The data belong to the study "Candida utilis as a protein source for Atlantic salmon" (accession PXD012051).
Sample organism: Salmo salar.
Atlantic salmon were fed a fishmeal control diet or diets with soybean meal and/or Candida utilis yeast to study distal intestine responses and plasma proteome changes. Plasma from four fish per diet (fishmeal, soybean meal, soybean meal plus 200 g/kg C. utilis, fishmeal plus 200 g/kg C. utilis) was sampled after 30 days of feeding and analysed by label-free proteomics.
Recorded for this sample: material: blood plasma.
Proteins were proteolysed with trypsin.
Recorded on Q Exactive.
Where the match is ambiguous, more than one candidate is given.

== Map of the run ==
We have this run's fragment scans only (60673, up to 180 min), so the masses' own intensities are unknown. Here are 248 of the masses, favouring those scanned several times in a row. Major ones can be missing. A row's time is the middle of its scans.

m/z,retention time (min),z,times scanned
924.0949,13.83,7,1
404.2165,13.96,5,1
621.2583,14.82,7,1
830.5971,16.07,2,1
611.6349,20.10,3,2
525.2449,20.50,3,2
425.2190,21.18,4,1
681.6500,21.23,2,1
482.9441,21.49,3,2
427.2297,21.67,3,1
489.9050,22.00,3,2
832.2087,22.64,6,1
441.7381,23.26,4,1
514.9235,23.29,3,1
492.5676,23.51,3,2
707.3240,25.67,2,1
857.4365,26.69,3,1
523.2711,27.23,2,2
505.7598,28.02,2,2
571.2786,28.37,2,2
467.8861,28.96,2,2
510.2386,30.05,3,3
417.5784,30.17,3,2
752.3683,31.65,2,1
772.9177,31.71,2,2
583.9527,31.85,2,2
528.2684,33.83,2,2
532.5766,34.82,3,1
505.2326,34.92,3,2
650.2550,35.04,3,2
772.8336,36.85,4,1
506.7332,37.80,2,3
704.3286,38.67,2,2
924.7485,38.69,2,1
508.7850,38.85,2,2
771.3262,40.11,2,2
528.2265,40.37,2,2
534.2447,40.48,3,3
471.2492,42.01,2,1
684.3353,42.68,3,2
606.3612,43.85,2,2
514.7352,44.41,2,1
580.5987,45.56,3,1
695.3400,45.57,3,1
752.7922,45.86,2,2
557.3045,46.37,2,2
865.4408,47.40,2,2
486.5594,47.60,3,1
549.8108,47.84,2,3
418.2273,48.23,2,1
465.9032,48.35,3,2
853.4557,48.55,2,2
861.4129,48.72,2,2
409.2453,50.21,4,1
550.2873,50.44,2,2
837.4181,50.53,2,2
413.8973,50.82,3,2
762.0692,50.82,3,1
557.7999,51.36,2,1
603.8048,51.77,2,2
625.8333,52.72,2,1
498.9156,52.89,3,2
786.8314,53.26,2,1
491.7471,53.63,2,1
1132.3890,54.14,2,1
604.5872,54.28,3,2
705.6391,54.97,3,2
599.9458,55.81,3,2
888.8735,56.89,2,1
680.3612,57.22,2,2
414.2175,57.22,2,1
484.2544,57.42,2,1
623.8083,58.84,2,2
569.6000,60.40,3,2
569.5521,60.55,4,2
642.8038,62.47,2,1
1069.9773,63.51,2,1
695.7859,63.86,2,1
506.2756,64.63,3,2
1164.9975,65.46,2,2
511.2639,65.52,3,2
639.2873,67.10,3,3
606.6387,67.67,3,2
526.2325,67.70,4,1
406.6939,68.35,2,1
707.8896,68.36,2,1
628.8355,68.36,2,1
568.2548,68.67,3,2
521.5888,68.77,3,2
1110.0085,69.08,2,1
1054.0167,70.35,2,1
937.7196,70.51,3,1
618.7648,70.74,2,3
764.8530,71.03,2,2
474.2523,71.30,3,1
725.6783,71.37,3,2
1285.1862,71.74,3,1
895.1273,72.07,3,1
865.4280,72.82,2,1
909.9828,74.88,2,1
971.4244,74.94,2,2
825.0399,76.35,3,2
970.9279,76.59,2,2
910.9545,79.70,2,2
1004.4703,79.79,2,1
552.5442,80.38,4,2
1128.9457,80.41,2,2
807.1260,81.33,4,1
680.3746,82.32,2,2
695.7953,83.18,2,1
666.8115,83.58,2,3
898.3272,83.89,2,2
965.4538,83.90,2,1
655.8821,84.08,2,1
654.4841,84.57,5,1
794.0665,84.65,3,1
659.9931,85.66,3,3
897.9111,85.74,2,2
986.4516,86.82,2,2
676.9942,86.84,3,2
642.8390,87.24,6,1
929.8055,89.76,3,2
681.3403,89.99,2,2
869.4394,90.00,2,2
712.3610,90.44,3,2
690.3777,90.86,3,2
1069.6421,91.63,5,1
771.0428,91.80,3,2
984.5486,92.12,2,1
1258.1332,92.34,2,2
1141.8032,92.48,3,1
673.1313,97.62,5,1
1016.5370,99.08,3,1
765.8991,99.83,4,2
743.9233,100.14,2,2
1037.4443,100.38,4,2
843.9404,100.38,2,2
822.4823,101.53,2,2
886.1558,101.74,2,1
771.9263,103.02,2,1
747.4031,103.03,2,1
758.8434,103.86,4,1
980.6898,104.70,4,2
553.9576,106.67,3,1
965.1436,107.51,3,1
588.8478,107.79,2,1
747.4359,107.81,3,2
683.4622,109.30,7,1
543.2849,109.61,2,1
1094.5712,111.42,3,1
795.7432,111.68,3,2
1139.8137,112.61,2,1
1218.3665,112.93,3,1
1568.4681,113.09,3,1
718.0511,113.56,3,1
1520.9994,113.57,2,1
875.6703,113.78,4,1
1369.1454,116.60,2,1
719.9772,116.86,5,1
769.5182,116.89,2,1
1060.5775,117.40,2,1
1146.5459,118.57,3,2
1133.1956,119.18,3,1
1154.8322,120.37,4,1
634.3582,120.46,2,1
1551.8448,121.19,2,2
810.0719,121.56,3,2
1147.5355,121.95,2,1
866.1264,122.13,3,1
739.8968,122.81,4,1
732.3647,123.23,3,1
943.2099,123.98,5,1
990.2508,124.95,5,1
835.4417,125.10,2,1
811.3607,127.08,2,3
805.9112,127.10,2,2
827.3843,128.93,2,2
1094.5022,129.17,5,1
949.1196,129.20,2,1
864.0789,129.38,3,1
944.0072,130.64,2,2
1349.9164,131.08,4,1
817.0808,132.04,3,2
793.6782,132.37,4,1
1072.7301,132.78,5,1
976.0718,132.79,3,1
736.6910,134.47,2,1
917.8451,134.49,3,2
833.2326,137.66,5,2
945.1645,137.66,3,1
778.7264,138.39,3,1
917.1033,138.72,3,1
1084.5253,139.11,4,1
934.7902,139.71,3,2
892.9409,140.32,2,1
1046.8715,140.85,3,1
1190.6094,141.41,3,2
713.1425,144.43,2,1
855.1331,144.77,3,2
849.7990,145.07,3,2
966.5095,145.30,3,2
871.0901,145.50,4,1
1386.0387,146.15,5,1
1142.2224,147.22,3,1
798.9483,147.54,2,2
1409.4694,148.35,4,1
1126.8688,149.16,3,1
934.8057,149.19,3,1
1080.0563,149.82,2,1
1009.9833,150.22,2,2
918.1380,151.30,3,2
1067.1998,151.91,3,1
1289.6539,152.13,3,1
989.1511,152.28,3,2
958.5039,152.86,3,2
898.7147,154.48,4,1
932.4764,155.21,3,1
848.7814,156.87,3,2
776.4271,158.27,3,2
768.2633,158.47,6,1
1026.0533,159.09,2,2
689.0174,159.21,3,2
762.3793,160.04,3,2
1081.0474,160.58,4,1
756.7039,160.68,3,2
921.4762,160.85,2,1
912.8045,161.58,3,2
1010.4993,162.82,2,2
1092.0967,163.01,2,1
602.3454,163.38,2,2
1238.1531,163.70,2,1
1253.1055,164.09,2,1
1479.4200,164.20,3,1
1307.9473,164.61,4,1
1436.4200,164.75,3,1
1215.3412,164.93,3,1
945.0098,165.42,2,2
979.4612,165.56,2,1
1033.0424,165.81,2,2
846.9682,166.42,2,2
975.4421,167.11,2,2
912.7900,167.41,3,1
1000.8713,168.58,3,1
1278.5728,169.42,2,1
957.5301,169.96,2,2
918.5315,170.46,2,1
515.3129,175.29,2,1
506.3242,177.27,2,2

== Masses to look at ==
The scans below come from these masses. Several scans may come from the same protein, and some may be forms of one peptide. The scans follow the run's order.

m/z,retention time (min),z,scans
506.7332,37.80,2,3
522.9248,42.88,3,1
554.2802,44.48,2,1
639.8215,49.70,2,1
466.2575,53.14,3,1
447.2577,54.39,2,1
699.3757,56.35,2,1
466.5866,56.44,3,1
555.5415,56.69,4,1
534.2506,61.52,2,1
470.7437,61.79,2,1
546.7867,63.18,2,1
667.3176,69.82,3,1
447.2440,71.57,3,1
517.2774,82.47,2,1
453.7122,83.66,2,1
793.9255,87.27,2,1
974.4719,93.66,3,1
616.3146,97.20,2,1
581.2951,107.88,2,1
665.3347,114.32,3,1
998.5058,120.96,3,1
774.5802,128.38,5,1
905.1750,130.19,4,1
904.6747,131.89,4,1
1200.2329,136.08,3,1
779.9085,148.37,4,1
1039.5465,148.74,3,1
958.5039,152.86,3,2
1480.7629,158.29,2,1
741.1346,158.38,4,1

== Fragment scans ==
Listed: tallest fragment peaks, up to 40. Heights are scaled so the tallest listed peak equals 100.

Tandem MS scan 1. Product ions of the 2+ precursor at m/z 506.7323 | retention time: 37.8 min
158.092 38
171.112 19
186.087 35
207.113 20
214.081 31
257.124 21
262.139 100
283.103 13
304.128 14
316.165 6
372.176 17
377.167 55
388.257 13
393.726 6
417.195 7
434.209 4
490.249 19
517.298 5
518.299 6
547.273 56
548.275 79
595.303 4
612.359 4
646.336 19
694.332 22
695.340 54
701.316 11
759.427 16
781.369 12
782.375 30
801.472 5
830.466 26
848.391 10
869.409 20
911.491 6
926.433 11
Proposed sequence: SGSSFGIDDK
Confidence: firm
Not ruled out: none
From: C3/C5 convertase (LOC106563698, A0A1S3L2E5)
Peaks accounted for: 262.139 [y2]; 377.167 [y3]; 490.249 [y4]; 547.273 [y5]; 694.332 [y6]; 781.369 [y7]; 214.081 [b3-H2O]

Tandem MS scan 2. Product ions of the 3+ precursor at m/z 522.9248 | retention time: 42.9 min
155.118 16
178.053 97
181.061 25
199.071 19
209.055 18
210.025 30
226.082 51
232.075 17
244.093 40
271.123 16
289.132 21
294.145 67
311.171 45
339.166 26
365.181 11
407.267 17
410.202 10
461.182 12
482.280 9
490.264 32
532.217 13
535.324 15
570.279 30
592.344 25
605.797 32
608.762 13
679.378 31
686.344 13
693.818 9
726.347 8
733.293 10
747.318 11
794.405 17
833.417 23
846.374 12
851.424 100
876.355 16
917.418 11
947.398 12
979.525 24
Proposed sequence: ENIAC[Carbamidomethyl]KGDSGGALFK
Confidence: firm
Not ruled out: none
From: C3/C5 convertase (LOC106563698, A0A1S3L2E5)
Peaks accounted for: 407.267 [y3]; 535.324 [y5]; 592.344 [y6]; 679.378 [y7]; 794.405 [y8]; 851.424 [y9]; 979.525 [y10]; 490.264 [y10^2]; 570.279 [y11^2]; 605.797 [y12^2]; 244.093 [b2]; 833.417 [y9-H2O]; 226.082 [b2-H2O]; 339.166 [b3-H2O]; 410.202 [b4-H2O]; 232.075 [int(AC[Carbamidomethyl])]; 289.132 [int(C[Carbamidomethyl]K)]; 461.182 [int(C[Carbamidomethyl]KGD)]

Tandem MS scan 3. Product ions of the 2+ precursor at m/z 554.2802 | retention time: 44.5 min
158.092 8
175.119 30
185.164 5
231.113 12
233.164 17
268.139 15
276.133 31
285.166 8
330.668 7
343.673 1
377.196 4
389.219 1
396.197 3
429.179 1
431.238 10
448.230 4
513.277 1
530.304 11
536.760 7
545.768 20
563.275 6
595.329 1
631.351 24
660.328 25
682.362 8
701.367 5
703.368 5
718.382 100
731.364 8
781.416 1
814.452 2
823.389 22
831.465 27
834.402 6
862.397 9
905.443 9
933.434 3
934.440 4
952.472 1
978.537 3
Proposed sequence: QRYPWMAR
Confidence: firm
Not ruled out: none
From: C3/C5 convertase (LOC106563698, A0A1S3L2E5)
Peaks accounted for: 175.119 [y1]; 377.196 [y3]; 563.275 [y4]; 660.328 [y5]; 330.668 [y5^2]; 823.389 [y6]; 285.166 [b2]; 448.230 [b3]; 731.364 [b5]; 862.397 [b6]; 933.434 [b7]; 158.092 [y1-NH3]; 268.139 [b2-NH3]; 703.368 [a5]; 834.402 [a6]; 905.443 [a7]; 545.768 [prec-NH3^2]
Probably co-isolated: GAFISTVQQR/2 at m/z 553.80, with 276.133 [b3]; 389.219 [b4]; 431.238 [y3]; 530.304 [y4]; 631.351 [y5]; 718.382 [y6]; 831.465 [y7]; 978.537 [y8]

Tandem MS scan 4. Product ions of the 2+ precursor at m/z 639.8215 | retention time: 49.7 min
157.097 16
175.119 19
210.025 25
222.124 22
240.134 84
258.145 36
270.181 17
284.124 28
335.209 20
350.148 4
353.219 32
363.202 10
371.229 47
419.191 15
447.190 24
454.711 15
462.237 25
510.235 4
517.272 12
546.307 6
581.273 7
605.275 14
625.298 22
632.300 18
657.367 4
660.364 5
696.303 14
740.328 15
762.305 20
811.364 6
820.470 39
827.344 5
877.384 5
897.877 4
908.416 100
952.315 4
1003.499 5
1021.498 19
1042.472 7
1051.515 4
Proposed sequence: EKLPADYWEK
Confidence: firm
Not ruled out: none
From: MHC class I antigen (Sasa-ZBA, D0UGE1)
Peaks accounted for: 462.237 [y3]; 625.298 [y4]; 740.328 [y5]; 811.364 [y6]; 908.416 [y7]; 454.711 [y7^2]; 1021.498 [y8]; 258.145 [b2]; 371.229 [b3]; 1003.499 [b8]; 240.134 [b2-H2O]; 353.219 [b3-H2O]; 284.124 [int(PAD)]; 350.148 [int(YW)]; 447.190 [int(PADY)]; 762.305 [int(PADYWE)]

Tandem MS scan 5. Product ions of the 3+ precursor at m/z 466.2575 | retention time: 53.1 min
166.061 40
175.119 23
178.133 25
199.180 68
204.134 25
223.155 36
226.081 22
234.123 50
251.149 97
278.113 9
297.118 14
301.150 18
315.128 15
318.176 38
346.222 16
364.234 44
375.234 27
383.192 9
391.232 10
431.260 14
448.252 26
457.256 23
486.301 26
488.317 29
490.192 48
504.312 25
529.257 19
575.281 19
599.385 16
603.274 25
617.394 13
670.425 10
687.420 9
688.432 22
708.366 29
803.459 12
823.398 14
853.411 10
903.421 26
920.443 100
Proposed sequence: IILHPDYNINGK
Confidence: firm
Not ruled out: none
From: C3/C5 convertase (LOC106563698, A0A1S3L2E5)
Peaks accounted for: 204.134 [y2]; 318.176 [y3]; 431.260 [y4]; 708.366 [y6]; 823.398 [y7]; 920.443 [y8]; 529.257 [y9^2]; 301.150 [y3-NH3]; 903.421 [y8-NH3]; 199.180 [a2]; 364.234 [int(ILH)]; 490.192 [int(PDYN)]; 603.274 [int(PDYNI)]

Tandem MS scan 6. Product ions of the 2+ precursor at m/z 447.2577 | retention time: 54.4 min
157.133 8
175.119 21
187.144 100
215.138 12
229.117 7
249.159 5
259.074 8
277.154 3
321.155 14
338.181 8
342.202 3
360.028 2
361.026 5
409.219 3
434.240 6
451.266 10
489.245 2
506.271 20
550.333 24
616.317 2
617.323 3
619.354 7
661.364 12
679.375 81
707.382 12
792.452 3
Proposed sequence: TLEYLVR
Confidence: good
Not ruled out: none
From: Rho GTPase-activating protein 33 isoform X1 (LOC106605587, A0ABM3EU60)
Peaks accounted for: 175.119 [y1]; 550.333 [y4]; 679.375 [y5]; 792.452 [y6]; 215.138 [b2]; 661.364 [y5-H2O]; 187.144 [a2]; 249.159 [int(YL-CO)]; 277.154 [int(YL)]

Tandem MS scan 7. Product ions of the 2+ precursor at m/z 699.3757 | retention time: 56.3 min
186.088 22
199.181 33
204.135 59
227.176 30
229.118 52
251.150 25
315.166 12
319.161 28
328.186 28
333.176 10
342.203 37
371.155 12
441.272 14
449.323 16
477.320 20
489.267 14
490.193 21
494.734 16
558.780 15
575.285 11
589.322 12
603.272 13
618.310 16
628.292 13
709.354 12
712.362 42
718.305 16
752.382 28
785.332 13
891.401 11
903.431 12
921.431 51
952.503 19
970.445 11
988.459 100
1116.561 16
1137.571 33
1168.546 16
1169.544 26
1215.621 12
Against scan 5, this peptide measures about 0.99 Da heavier. The peaks in common include that scan's y2. Moved by the same mass: that scan's y3 to 319.161, y6 to 709.354, y8 to 921.431.
Proposed sequence: IILHPDYNIN[Deamidated]GK
Confidence: fair
Not ruled out: none
From: C3/C5 convertase (LOC106563698, A0A1S3L2E5), if the peptide is right
Peaks accounted for: 204.135 [y2]; 319.161 [y3]; 709.354 [y6]; 921.431 [y8]; 227.176 [b2]; 477.320 [b4]; 199.181 [a2]; 449.323 [a4]; 490.193 [int(PDYN)]; 718.305 [int(PDYNIN[Deamidated])]

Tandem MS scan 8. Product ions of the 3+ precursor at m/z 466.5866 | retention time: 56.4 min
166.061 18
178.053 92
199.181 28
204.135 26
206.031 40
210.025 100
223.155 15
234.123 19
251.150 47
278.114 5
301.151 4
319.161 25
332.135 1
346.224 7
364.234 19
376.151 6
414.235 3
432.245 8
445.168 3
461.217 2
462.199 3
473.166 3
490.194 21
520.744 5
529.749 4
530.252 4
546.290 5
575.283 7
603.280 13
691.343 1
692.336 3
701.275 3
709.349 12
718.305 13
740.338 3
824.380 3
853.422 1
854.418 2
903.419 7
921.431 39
Against scan 5, the neutral mass is about 0.99 Da heavier. The peaks in common include that scan's y2. Shifted by that mass: that scan's y3 to 319.161, y4 to 432.245, y6 to 709.349, y7 to 824.380, y8 to 921.431.
Proposed sequence: IILHPDYNIN[Deamidated]GK
Confidence: firm
Not ruled out: none
From: C3/C5 convertase (LOC106563698, A0A1S3L2E5)
Peaks accounted for: 204.135 [y2]; 319.161 [y3]; 432.245 [y4]; 546.290 [y5]; 709.349 [y6]; 824.380 [y7]; 921.431 [y8]; 461.217 [y8^2]; 529.749 [y9^2]; 301.151 [y3-H2O]; 414.235 [y4-H2O]; 903.419 [y8-H2O]; 520.744 [y9-H2O^2]; 199.181 [a2]; 364.234 [int(ILH)]; 376.151 [int(PDY)]; 490.194 [int(PDYN)]; 603.280 [int(PDYNI)]; 718.305 [int(PDYNIN[Deamidated])]; 530.252 [y9^2 isotope]

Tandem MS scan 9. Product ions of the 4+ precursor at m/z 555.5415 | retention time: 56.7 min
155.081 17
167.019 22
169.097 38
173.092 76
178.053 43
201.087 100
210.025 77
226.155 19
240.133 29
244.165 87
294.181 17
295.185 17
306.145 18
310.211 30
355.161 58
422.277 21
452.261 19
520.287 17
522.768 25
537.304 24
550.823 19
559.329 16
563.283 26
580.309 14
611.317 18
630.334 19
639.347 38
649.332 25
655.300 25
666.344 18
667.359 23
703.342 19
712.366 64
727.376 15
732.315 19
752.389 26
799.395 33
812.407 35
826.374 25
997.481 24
Proposed sequence: KAKPAGNVHLTC[Carbamidomethyl]MVTGFYPK
Confidence: good
Not ruled out: none
From: MHC class I antigen (Sasa-ZBA, D0UGE1)
Peaks accounted for: 244.165 [y2]; 611.317 [y5]; 712.366 [y6]; 452.261 [b9^2]; 559.329 [b11^2]; 639.347 [b12^2]; 226.155 [y2-H2O]; 630.334 [b12-H2O^2]; 306.145 [int(TGF)]

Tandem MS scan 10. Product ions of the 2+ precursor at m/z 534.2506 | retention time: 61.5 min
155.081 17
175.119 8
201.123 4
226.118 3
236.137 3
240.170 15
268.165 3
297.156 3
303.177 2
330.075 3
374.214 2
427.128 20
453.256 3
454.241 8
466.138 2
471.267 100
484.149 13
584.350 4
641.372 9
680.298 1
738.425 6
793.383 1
Proposed sequence: C[Pyro-carbamidomethyl]ADPGIPAGAR
Confidence: fair
Not ruled out: none
From: C3/C5 convertase (LOC106563698, A0A1S3L2E5), if the peptide is right
Peaks accounted for: 175.119 [y1]; 303.177 [y3]; 374.214 [y4]; 471.267 [y5]; 236.137 [y5^2]; 584.350 [y6]; 641.372 [y7]; 738.425 [y8]; 330.075 [b3]; 427.128 [b4]; 484.149 [b5]; 454.241 [y5-NH3]; 466.138 [b5-H2O]; 155.081 [int(PG)]; 226.118 [int(PAG)]; 268.165 [int(PGI)]; 297.156 [int(PAGA)]

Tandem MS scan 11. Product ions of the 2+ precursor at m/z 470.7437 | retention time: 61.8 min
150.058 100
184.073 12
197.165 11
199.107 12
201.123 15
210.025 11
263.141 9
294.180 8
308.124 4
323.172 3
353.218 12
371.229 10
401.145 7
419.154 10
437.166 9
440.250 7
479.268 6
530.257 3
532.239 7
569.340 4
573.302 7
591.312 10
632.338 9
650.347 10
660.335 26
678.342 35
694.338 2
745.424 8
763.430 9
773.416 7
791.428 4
Proposed sequence: KLEYGSIM
Confidence: good
Not ruled out: none
From: C3/C5 convertase (LOC106563698, A0A1S3L2E5)
Peaks accounted for: 150.058 [y1]; 263.141 [y2]; 371.229 [b3]; 591.312 [b5]; 678.342 [b6]; 791.428 [b7]; 353.218 [b3-H2O]; 573.302 [b5-H2O]; 660.335 [b6-H2O]; 773.416 [b7-H2O]; 650.347 [a6]; 763.430 [a7]; 201.123 [int(SI)]; 308.124 [int(YGS)]; 437.166 [int(EYGS)]

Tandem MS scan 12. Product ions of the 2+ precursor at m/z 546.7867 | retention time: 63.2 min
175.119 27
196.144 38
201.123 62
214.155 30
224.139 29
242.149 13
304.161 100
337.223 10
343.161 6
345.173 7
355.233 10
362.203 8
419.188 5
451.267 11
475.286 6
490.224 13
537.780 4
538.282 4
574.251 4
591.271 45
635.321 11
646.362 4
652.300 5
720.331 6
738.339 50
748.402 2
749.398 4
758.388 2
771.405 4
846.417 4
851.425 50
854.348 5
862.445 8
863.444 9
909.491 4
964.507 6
Proposed sequence: QLLFTADER
Confidence: firm
Not ruled out: none
From: a variant or close relative of Fructose-bisphosphate aldolase A (B5DGM7)
Peaks accounted for: 175.119 [y1]; 304.161 [y2]; 419.188 [y3]; 490.224 [y4]; 591.271 [y5]; 738.339 [y6]; 851.425 [y7]; 964.507 [y8]; 242.149 [b2]; 355.233 [b3]; 720.331 [y6-H2O]; 224.139 [b2-H2O]; 337.223 [b3-H2O]; 771.405 [b7-H2O]; 214.155 [a2]; 537.780 [prec-H2O^2]; 538.282 [prec-H2O^2 isotope]
Probably co-isolated: DINLC[Carbamidomethyl]LQSK/2 at m/z 545.78, with 343.161 [b3]; 362.203 [y3]; 475.286 [y4]; 635.321 [y5]; 748.402 [y6]; 862.445 [y7]

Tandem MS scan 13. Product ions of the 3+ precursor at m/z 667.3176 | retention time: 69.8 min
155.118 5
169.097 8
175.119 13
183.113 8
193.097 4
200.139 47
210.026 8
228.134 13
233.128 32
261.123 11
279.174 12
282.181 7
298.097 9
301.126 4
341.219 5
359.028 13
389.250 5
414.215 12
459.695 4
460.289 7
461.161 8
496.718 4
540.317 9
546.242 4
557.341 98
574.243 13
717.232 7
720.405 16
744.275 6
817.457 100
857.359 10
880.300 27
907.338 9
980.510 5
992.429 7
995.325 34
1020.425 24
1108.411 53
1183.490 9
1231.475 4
Proposed sequence: IYHC[Carbamidomethyl]PEGYYPYPALTR
Confidence: firm
Not ruled out: none
From: C3/C5 convertase (LOC106563698, A0A1S3L2E5)
Peaks accounted for: 175.119 [y1]; 389.250 [y3]; 460.289 [y4]; 557.341 [y5]; 279.174 [y5^2]; 720.405 [y6]; 817.457 [y7]; 980.510 [y8]; 414.215 [b3]; 574.243 [b4]; 857.359 [b7]; 1020.425 [b8]; 1183.490 [b9]; 540.317 [y5-NH3]; 992.429 [a8]; 169.097 [int(PA)]; 233.128 [int(YP-CO)]; 261.123 [int(YP)]; 282.181 [int(PAL)]; 298.097 [int(HC[Carbamidomethyl])]; 461.161 [int(YHC[Carbamidomethyl])]

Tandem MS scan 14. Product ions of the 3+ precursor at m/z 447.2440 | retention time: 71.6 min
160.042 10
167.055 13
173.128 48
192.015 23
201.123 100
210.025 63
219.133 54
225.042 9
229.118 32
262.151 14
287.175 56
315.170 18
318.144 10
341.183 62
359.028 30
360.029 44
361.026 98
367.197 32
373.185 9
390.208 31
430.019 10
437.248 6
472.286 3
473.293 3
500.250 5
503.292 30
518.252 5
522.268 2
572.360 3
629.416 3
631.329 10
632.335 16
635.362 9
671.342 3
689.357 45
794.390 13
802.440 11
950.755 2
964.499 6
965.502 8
Proposed sequence: no reliable match

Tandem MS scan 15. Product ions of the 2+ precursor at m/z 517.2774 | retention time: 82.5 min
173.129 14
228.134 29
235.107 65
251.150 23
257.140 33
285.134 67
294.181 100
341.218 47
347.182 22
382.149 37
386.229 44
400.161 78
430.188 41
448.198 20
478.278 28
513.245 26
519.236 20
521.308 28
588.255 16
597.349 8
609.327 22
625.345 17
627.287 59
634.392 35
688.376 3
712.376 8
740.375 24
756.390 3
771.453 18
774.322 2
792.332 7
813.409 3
Proposed sequence: DFHINLFK
Confidence: firm
Not ruled out: none
From: C3/C5 convertase (LOC106563698, A0A1S3L2E5)
Peaks accounted for: 294.181 [y2]; 521.308 [y4]; 634.392 [y5]; 771.453 [y6]; 386.229 [y6^2]; 400.161 [b3]; 513.245 [b4]; 627.287 [b5]; 740.375 [b6]; 382.149 [b3-H2O]; 235.107 [a2]; 712.376 [a6]; 228.134 [int(IN)]; 251.150 [int(HI)]; 257.140 [int(FH-CO)]; 285.134 [int(FH)]; 341.218 [int(INL)]; 478.278 [int(HINL)]

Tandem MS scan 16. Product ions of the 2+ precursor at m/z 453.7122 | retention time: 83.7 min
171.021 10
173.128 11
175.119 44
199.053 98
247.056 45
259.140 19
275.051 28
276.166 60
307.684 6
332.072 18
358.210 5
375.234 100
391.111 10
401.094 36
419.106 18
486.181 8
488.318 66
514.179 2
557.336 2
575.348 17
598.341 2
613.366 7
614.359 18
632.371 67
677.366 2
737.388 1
Proposed sequence: C[Pyro-carbamidomethyl]MGSLVTR
Confidence: fair
Not ruled out: none
From: C3/C5 convertase (LOC106563698, A0A1S3L2E5), if the peptide is right
Peaks accounted for: 175.119 [y1]; 276.166 [y2]; 375.234 [y3]; 488.318 [y4]; 575.348 [y5]; 632.371 [y6]; 275.051 [b2]; 332.072 [b3]; 419.106 [b4]; 259.140 [y2-NH3]; 358.210 [y3-NH3]; 557.336 [y5-H2O]; 614.359 [y6-H2O]; 307.684 [y6-H2O^2]; 401.094 [b4-H2O]; 514.179 [b5-H2O]; 247.056 [a2]; 391.111 [a4]

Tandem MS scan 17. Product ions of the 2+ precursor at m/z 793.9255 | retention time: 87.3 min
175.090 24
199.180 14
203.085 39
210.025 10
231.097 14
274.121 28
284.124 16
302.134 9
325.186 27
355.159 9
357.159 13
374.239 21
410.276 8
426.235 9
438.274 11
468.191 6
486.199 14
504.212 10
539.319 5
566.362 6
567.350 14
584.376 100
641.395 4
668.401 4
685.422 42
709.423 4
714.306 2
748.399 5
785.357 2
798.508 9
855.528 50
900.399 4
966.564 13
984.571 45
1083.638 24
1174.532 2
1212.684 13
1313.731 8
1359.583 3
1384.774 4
Proposed sequence: MAATEVEGITPLNLK
Confidence: firm
Not ruled out: none
From: C3/C5 convertase (LOC106563698, A0A1S3L2E5)
Peaks accounted for: 374.239 [y3]; 584.376 [y5]; 685.422 [y6]; 798.508 [y7]; 855.528 [y8]; 984.571 [y9]; 1083.638 [y10]; 1212.684 [y11]; 1313.731 [y12]; 1384.774 [y13]; 203.085 [b2]; 274.121 [b3]; 504.212 [b5]; 567.350 [y5-NH3]; 668.401 [y6-NH3]; 966.564 [y9-H2O]; 357.159 [b4-H2O]; 486.199 [b5-H2O]; 714.306 [b7-H2O]; 175.090 [a2]; 231.097 [int(TE)]; 284.124 [int(ATE-H2O)]; 302.134 [int(ATE)]; 325.186 [int(PLN)]; 426.235 [int(TPLN)]

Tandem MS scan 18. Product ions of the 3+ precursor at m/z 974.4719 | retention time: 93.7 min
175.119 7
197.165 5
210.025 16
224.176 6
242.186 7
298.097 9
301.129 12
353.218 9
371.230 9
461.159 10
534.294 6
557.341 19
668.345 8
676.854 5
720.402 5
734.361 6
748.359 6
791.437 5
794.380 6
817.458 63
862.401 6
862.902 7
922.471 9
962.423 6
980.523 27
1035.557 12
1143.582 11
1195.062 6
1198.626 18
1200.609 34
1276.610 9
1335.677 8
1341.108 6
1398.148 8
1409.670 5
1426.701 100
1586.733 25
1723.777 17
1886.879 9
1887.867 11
Compared with scan 13, the neutral mass is about 921.46 Da heavier. Shared peaks include scan 13's y1, y5, y6, y7 and y8. Shifted by that mass: scan 13's b3 to 1335.677 (b11 here).
Proposed sequence: KLEYGSIMIYHC[Carbamidomethyl]PEGYYPYPALTR
Confidence: firm
Not ruled out: none
From: C3/C5 convertase (LOC106563698, A0A1S3L2E5)
Peaks accounted for: 175.119 [y1]; 557.341 [y5]; 720.402 [y6]; 817.458 [y7]; 980.523 [y8]; 1143.582 [y9]; 1200.609 [y10]; 1426.701 [y12]; 1586.733 [y13]; 1723.777 [y14]; 862.401 [y14^2]; 1886.879 [y15]; 242.186 [b2]; 371.230 [b3]; 534.294 [b4]; 791.437 [b7]; 922.471 [b8]; 1035.557 [b9]; 1198.626 [b10]; 1335.677 [b11]; 668.345 [b11^2]; 748.359 [b12^2]; 1409.670 [y12-NH3]; 224.176 [b2-H2O]; 353.218 [b3-H2O]; 298.097 [int(HC[Carbamidomethyl])]; 301.129 [int(YH)]; 461.159 [int(YHC[Carbamidomethyl])]; 862.902 [y14^2 isotope]; 1887.867 [y15 isotope]

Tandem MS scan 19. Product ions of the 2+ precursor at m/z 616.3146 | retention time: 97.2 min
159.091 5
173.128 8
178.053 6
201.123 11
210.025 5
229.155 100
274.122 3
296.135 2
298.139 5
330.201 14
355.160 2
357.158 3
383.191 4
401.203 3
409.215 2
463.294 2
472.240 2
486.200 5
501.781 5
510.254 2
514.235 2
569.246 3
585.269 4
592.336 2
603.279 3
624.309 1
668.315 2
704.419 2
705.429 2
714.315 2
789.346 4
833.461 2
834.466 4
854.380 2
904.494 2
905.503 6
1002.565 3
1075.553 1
Compared with scan 17, this peptide measures about 355.22 Da lighter. Shared peaks include scan 17's b3. Shifted by that mass: that scan's y5 to 229.155 (y2 here), y6 to 330.201 (y3 here).
Proposed sequence: MAATEVEGITPL
Confidence: good
Not ruled out: none
From: C3/C5 convertase (LOC106563698, A0A1S3L2E5)
Peaks accounted for: 229.155 [y2]; 330.201 [y3]; 274.122 [b3]; 603.279 [b6]; 789.346 [b8]; 357.158 [b4-H2O]; 486.200 [b5-H2O]; 585.269 [b6-H2O]; 714.315 [b7-H2O]; 401.203 [int(ATEV)]

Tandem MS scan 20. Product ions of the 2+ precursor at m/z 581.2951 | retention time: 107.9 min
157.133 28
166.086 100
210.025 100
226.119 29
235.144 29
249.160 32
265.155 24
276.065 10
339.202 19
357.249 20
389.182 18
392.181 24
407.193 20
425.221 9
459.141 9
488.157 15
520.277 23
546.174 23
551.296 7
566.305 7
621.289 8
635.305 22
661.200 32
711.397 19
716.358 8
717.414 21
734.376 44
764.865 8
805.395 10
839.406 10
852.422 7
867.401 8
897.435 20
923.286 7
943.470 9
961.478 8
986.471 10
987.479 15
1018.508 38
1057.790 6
Proposed sequence: DKYLDVYVF
Confidence: firm
Not ruled out: none
From: C3/C5 convertase (LOC106563698, A0A1S3L2E5)
Peaks accounted for: 166.086 [y1]; 265.155 [y2]; 407.193 [b3]; 520.277 [b4]; 635.305 [b5]; 734.376 [b6]; 897.435 [b7]; 226.119 [b2-H2O]; 389.182 [b3-H2O]; 716.358 [b6-H2O]; 392.181 [int(YLD)]

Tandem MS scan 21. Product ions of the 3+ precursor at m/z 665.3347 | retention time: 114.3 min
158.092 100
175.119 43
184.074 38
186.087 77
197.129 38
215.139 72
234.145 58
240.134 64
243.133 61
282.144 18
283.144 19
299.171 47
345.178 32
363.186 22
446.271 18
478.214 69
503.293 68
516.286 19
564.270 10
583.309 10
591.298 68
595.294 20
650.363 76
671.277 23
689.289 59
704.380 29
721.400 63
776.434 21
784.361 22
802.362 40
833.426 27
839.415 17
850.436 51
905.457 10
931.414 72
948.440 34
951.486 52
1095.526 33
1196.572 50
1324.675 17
Proposed sequence: NAIELEKTFDEIIDESK
Confidence: firm
Not ruled out: none
From: C3/C5 convertase (LOC106563698, A0A1S3L2E5)
Peaks accounted for: 234.145 [y2]; 363.186 [y3]; 478.214 [y4]; 591.298 [y5]; 704.380 [y6]; 833.426 [y7]; 948.440 [y8]; 1095.526 [y9]; 1196.572 [y10]; 1324.675 [y11]; 186.087 [b2]; 299.171 [b3]; 345.178 [y3-H2O]; 931.414 [y8-NH3]; 839.415 [y14-H2O^2]; 282.144 [b3-NH3]; 158.092 [a2]; 215.139 [int(IE-CO)]; 243.133 [int(IE)]

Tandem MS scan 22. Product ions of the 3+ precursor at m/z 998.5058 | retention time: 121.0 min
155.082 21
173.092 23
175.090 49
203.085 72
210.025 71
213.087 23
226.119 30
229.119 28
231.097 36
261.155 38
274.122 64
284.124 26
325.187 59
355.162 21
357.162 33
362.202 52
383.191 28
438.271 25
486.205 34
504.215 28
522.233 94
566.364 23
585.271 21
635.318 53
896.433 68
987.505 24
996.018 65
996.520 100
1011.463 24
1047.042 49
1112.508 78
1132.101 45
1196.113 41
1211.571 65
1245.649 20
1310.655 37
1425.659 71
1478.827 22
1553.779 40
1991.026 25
Against scan 17, this peptide measures about 1406.66 Da heavier. Shared peaks include that scan's b2, b3 and b5. Shifted by that mass: scan 17's y5 to 1991.026 (y18 here).
Proposed sequence: MAATEVEGITPLNLKDVVTDNFLC[Carbamidomethyl]TGGK
Confidence: firm
Not ruled out: none
From: C3/C5 convertase (LOC106563698, A0A1S3L2E5)
Peaks accounted for: 261.155 [y3]; 362.202 [y4]; 522.233 [y5]; 635.318 [y6]; 896.433 [y8]; 1011.463 [y9]; 1112.508 [y10]; 1211.571 [y11]; 1310.655 [y12]; 1425.659 [y13]; 1553.779 [y14]; 1991.026 [y18]; 996.018 [y18^2]; 1196.113 [y22^2]; 1245.649 [y23^2]; 203.085 [b2]; 274.122 [b3]; 504.215 [b5]; 173.092 [y4-NH3^2]; 987.505 [y18-NH3^2]; 357.162 [b4-H2O]; 486.205 [b5-H2O]; 585.271 [b6-H2O]; 175.090 [a2]; 213.087 [int(TE-H2O)]; 229.119 [int(EV)]; 231.097 [int(TE)]; 325.187 [int(PLN)]; 438.271 [int(PLNL)]; 566.364 [int(PLNLK)]; 996.520 [y18^2 isotope]

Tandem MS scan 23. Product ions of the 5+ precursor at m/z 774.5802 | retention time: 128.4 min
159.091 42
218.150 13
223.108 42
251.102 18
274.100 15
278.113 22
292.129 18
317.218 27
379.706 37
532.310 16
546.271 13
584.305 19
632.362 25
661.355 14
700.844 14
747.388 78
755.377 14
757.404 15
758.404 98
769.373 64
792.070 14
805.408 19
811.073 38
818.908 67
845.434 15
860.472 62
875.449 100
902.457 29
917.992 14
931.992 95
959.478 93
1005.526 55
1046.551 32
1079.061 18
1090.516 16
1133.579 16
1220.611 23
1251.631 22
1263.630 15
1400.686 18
Proposed sequence: LRNEMLFMEVHHVLIFFTDGAYNMGGSPENTVAK at M+1
Confidence: good
Not ruled out: none
From: C3/C5 convertase (LOC106563698, A0A1S3L2E5)
Peaks accounted for: 218.150 [y2]; 317.218 [y3]; 532.310 [y5]; 661.355 [y6]; 758.404 [y7]; 379.706 [y7^2]; 845.434 [y8]; 902.457 [y9]; 959.478 [y10]; 1090.516 [y11]; 757.404 [b6]; 1263.630 [b10]; 1400.686 [b11]; 700.844 [b11^2]; 769.373 [b12^2]; 818.908 [b13^2]; 546.271 [b13^3]; 875.449 [b14^2]; 931.992 [b15^2]; 1005.526 [b16^2]; 1079.061 [b17^2]; 278.113 [int(YN)]; 292.129 [int(GAY)]

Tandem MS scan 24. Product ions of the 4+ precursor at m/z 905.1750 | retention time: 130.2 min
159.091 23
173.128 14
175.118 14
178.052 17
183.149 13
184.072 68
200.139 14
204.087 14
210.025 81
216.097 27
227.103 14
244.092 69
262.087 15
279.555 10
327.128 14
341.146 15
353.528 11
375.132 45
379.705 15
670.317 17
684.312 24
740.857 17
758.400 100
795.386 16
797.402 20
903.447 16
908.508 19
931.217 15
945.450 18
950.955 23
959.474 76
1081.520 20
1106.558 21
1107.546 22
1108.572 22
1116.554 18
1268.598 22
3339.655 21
Proposed sequence: NEMLFMEVHHVLIFFTDGAYNM[Oxidation]GGSPENTVAK at M+3
Confidence: fair
Not ruled out: NEMLFMEVHHVLIFFTDGAYN[Deamidated]M[Oxidation]GGSPENTVAK at M+2 [speculative]
Deamidation and a 13C precursor both add about 1 Da.
From: C3/C5 convertase (LOC106563698, A0A1S3L2E5)
Peaks accounted for, taking the likeliest candidate: 758.400 [y7]; 379.705 [y7^2]; 959.474 [y10]; 244.092 [b2]; 375.132 [b3]; 684.312 [b11^2]; 740.857 [b12^2]; 797.402 [b13^2]; 200.139 [y2-H2O]; 216.097 [a2]; 227.103 [int(PE)]; 262.087 [int(NM[Oxidation])]; 341.146 [int(PEN)]

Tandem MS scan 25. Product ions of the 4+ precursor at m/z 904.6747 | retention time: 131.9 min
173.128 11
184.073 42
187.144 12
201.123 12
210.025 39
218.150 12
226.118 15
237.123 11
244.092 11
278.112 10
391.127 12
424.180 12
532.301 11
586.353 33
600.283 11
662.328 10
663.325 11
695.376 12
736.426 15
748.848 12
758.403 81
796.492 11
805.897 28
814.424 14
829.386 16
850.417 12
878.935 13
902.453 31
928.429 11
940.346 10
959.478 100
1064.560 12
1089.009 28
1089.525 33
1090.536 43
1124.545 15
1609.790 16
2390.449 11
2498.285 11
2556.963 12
Proposed sequence: NEM[Oxidation]LFMEVHHVLIFFTDGAYNMGGSPENTVAK at M+1
Confidence: good
Not ruled out: none
From: C3/C5 convertase (LOC106563698, A0A1S3L2E5)
Peaks accounted for: 218.150 [y2]; 532.301 [y5]; 758.403 [y7]; 902.453 [y9]; 959.478 [y10]; 1090.536 [y11]; 244.092 [b2]; 391.127 [b3]; 748.848 [b12^2]; 1609.790 [b13]; 878.935 [b14^2]; 1089.009 [b18^2]; 1124.545 [b19^2]; 201.123 [y2-NH3]; 278.112 [int(YN)]

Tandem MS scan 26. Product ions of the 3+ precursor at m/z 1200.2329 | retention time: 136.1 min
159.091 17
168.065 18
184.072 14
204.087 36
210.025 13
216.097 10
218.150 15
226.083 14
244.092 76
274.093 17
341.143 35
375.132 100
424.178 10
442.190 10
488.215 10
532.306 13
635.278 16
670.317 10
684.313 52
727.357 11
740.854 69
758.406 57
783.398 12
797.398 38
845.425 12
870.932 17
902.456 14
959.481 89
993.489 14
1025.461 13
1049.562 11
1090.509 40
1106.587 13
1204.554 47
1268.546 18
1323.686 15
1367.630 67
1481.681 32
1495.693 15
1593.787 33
Proposed sequence: NEMLFMEVHHVLIFFTDGAYNMGGSPENTVAK
Confidence: good
Not ruled out: none
From: C3/C5 convertase (LOC106563698, A0A1S3L2E5)
Peaks accounted for: 218.150 [y2]; 532.306 [y5]; 758.406 [y7]; 845.425 [y8]; 902.456 [y9]; 959.481 [y10]; 1090.509 [y11]; 1204.554 [y12]; 1495.693 [y15]; 244.092 [b2]; 375.132 [b3]; 488.215 [b4]; 635.278 [b5]; 1268.546 [b10]; 1367.630 [b11]; 684.313 [b11^2]; 740.854 [b12^2]; 1593.787 [b13]; 797.398 [b13^2]; 870.932 [b14^2]; 226.083 [b2-H2O]; 216.097 [a2]; 341.143 [int(PEN)]; 442.190 [int(PENT)]

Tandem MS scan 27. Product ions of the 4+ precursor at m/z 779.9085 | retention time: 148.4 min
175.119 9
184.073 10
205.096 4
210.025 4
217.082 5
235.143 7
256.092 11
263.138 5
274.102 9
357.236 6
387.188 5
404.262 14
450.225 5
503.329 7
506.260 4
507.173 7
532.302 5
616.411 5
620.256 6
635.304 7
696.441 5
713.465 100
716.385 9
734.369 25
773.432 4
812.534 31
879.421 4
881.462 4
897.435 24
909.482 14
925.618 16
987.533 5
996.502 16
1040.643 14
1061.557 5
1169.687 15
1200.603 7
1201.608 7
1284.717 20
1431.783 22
Compared with scan 20, this peptide measures about 1955.03 Da heavier. The peaks in common include scan 20's b5, b6 and b7.
Proposed sequence: DKYLDVYVFGVGSEIFDEDIVPLVTKR
Confidence: firm
Not ruled out: none
From: C3/C5 convertase (LOC106563698, A0A1S3L2E5)
Peaks accounted for: 175.119 [y1]; 404.262 [y3]; 503.329 [y4]; 616.411 [y5]; 713.465 [y6]; 357.236 [y6^2]; 812.534 [y7]; 925.618 [y8]; 1040.643 [y9]; 1169.687 [y10]; 1284.717 [y11]; 1431.783 [y12]; 909.482 [y16^2]; 987.533 [y18^2]; 635.304 [b5]; 734.369 [b6]; 897.435 [b7]; 996.502 [b8]; 1200.603 [b10]; 696.441 [y6-NH3]; 879.421 [b7-H2O]; 205.096 [int(FG)]; 217.082 [int(SE)]; 235.143 [int(VY-CO)]; 256.092 [int(GSE-H2O)]; 263.138 [int(VY)]; 274.102 [int(GSE)]; 387.188 [int(GSEI)]; 507.173 [int(FDED)]; 1201.608 [b10 isotope]

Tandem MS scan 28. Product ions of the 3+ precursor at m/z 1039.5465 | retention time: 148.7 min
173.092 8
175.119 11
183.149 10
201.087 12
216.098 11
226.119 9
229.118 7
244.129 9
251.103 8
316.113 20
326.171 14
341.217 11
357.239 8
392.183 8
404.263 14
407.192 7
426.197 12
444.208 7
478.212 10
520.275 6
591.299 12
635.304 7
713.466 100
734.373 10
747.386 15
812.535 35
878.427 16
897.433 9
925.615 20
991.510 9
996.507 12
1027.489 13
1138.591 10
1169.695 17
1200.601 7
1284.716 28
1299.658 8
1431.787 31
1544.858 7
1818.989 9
Same neutral mass as scan 27, at another charge and at about the same time. Shared peaks include scan 27's y3, y6, y6^2, y7, y8, y10, y11 and y12.
Proposed sequence: DKYLDVYVFGVGSEIFDEDIVPLVTKR
Confidence: firm
Not ruled out: none
From: C3/C5 convertase (LOC106563698, A0A1S3L2E5)
Peaks accounted for: 175.119 [y1]; 404.263 [y3]; 713.466 [y6]; 357.239 [y6^2]; 812.535 [y7]; 925.615 [y8]; 1169.695 [y10]; 1284.716 [y11]; 1431.787 [y12]; 1544.858 [y13]; 244.129 [b2]; 407.192 [b3]; 520.275 [b4]; 635.304 [b5]; 734.373 [b6]; 897.433 [b7]; 996.507 [b8]; 1200.601 [b10]; 1299.658 [b11]; 226.119 [b2-H2O]; 229.118 [int(LD)]; 392.183 [int(YLD)]

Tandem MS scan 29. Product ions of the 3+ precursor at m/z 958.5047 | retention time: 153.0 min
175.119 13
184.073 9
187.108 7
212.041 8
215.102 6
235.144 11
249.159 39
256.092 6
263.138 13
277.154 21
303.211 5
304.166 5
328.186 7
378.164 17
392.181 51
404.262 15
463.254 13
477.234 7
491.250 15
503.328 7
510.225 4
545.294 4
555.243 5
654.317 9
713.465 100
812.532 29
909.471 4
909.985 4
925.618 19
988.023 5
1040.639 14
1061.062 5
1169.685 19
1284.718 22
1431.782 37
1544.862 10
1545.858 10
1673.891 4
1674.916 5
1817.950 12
Relative to scan 27, the neutral mass is about 243.11 Da lighter. Recurring here: scan 27's y4, y6, y7, y8, y9, y10, y11 and y12. Moved by the same mass: that scan's b5 to 392.181 (b3 here), b6 to 491.250 (b4 here), b7 to 654.317 (b5 here).
Proposed sequence: YLDVYVFGVGSEIFDEDIVPLVTKR
Confidence: firm
Not ruled out: none
From: C3/C5 convertase (LOC106563698, A0A1S3L2E5)
Peaks accounted for: 175.119 [y1]; 303.211 [y2]; 404.262 [y3]; 503.328 [y4]; 713.465 [y6]; 812.532 [y7]; 925.618 [y8]; 1040.639 [y9]; 1169.685 [y10]; 1284.718 [y11]; 1431.782 [y12]; 1544.862 [y13]; 1673.891 [y14]; 1817.950 [y16]; 1061.062 [y19^2]; 277.154 [b2]; 392.181 [b3]; 491.250 [b4]; 654.317 [b5]; 249.159 [a2]; 463.254 [a4]; 187.108 [int(DV-CO)]; 215.102 [int(DV)]; 235.144 [int(VY-CO)]; 263.138 [int(VY)]; 304.166 [int(VFG)]; 328.186 [int(LDV)]; 378.164 [int(DVY)]; 477.234 [int(DVYV)]; 1545.858 [y13 isotope]

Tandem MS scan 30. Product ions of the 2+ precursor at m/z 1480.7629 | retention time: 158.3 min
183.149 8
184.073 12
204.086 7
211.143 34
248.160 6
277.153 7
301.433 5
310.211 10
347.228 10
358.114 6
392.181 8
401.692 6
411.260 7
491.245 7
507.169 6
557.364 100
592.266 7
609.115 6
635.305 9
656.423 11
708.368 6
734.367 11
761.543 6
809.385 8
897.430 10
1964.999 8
Against scan 27, this peptide measures about 156.09 Da lighter. Recurring here: that scan's b5, b6 and b7. Shifted by that mass: scan 27's y4 to 347.228 (y3 here), y6 to 557.364 (y5 here).
Proposed sequence: DKYLDVYVFGVGSEIFDEDIVPLVTK
Confidence: good
Not ruled out: none
From: C3/C5 convertase (LOC106563698, A0A1S3L2E5)
Peaks accounted for: 248.160 [y2]; 347.228 [y3]; 557.364 [y5]; 656.423 [y6]; 1964.999 [y18]; 635.305 [b5]; 734.367 [b6]; 897.430 [b7]; 183.149 [int(PL-CO)]; 211.143 [int(PL)]; 277.153 [int(YL)]; 310.211 [int(IVP)]; 392.181 [int(YLD)]; 411.260 [int(PLVT)]; 491.245 [int(YLDV)]; 507.169 [int(FDED)]

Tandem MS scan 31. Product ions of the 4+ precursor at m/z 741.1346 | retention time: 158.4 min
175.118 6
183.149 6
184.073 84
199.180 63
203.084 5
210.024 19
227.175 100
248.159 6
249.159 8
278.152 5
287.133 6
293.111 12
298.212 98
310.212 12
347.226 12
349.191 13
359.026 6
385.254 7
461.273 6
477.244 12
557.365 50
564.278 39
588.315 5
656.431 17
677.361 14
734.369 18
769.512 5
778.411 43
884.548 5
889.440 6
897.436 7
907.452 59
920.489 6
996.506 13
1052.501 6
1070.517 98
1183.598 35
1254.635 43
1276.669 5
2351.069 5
Proposed sequence: DKYLDVYVFGVGSEIFDEDIVPLVTK at M+1
Confidence: good
Not ruled out: none
From: C3/C5 convertase (LOC106563698, A0A1S3L2E5)
Peaks accounted for: 248.159 [y2]; 347.226 [y3]; 557.365 [y5]; 656.431 [y6]; 769.512 [y7]; 884.548 [y8]; 734.369 [b6]; 897.436 [b7]; 996.506 [b8]

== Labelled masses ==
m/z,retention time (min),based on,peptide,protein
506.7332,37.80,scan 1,SGSSFGIDDK,C3/C5 convertase (A0A1S3L2E5)
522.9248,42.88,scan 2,ENIAC[Carbamidomethyl]KGDSGGALFK,C3/C5 convertase (A0A1S3L2E5)
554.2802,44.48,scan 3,QRYPWMAR,C3/C5 convertase (A0A1S3L2E5)
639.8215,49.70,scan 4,EKLPADYWEK,Sasa-ZBA
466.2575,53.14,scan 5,IILHPDYNINGK,C3/C5 convertase (A0A1S3L2E5)
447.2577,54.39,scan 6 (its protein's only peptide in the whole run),TLEYLVR,Rho GTPase-activating protein 33 isoform X1 (A0ABM3EU60) (rests on one peptide)
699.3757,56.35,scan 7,IILHPDYNIN[Deamidated]GK (uncertain),"C3/C5 convertase (A0A1S3L2E5), if the peptide is right"
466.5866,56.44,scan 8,IILHPDYNIN[Deamidated]GK,C3/C5 convertase (A0A1S3L2E5)
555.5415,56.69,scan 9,KAKPAGNVHLTC[Carbamidomethyl]MVTGFYPK,Sasa-ZBA
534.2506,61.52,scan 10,C[Pyro-carbamidomethyl]ADPGIPAGAR (uncertain),"C3/C5 convertase (A0A1S3L2E5), if the peptide is right"
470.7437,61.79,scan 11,KLEYGSIM,C3/C5 convertase (A0A1S3L2E5)
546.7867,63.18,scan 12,QLLFTADER,a variant or close relative of Fructose-bisphosphate aldolase A (B5DGM7)
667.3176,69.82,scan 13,IYHC[Carbamidomethyl]PEGYYPYPALTR,C3/C5 convertase (A0A1S3L2E5)
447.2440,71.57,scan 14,not assigned,-
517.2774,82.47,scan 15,DFHINLFK,C3/C5 convertase (A0A1S3L2E5)
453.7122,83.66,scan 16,C[Pyro-carbamidomethyl]MGSLVTR (uncertain),"C3/C5 convertase (A0A1S3L2E5), if the peptide is right"
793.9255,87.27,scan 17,MAATEVEGITPLNLK,C3/C5 convertase (A0A1S3L2E5)
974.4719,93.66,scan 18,KLEYGSIMIYHC[Carbamidomethyl]PEGYYPYPALTR,C3/C5 convertase (A0A1S3L2E5)
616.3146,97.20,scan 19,MAATEVEGITPL,C3/C5 convertase (A0A1S3L2E5)
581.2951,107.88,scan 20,DKYLDVYVF,C3/C5 convertase (A0A1S3L2E5)
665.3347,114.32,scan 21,NAIELEKTFDEIIDESK,C3/C5 convertase (A0A1S3L2E5)
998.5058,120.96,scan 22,MAATEVEGITPLNLKDVVTDNFLC[Carbamidomethyl]TGGK,C3/C5 convertase (A0A1S3L2E5)
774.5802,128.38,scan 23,LRNEMLFMEVHHVLIFFTDGAYNMGGSPENTVAK at M+1,C3/C5 convertase (A0A1S3L2E5)
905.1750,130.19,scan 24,NEMLFMEVHHVLIFFTDGAYNM[Oxidation]GGSPENTVAK at M+3 (uncertain),C3/C5 convertase (A0A1S3L2E5)
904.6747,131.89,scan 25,NEM[Oxidation]LFMEVHHVLIFFTDGAYNMGGSPENTVAK at M+1,C3/C5 convertase (A0A1S3L2E5)
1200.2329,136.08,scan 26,NEMLFMEVHHVLIFFTDGAYNMGGSPENTVAK,C3/C5 convertase (A0A1S3L2E5)
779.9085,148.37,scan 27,DKYLDVYVFGVGSEIFDEDIVPLVTKR,C3/C5 convertase (A0A1S3L2E5)
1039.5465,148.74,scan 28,DKYLDVYVFGVGSEIFDEDIVPLVTKR,C3/C5 convertase (A0A1S3L2E5)
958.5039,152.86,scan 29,YLDVYVFGVGSEIFDEDIVPLVTKR,C3/C5 convertase (A0A1S3L2E5)
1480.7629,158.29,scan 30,DKYLDVYVFGVGSEIFDEDIVPLVTK,C3/C5 convertase (A0A1S3L2E5)
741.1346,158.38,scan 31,DKYLDVYVFGVGSEIFDEDIVPLVTK at M+1,C3/C5 convertase (A0A1S3L2E5)

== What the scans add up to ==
- Scans 1, 2, 3, 5, 8, 11, 13, 15, 17, 18, 19, 20, 21, 22, 23, 24, 25, 26, 27, 28, 29, 30 and 31: 18 peptides of C3/C5 convertase (LOC106563698, A0A1S3L2E5). These scans cover residues 47-70, 172-181, 365-398, 412-438, 449-465, 486-493, 548-559, 658-685, 690-704 and 742-749 of its 773 residues. Scans 7, 10 and 16 may belong here too.
- Scans 4 and 9: 2 peptides of MHC class I antigen (Sasa-ZBA, D0UGE1). These scans cover residues 75-84 and 221-240 of its 346 residues.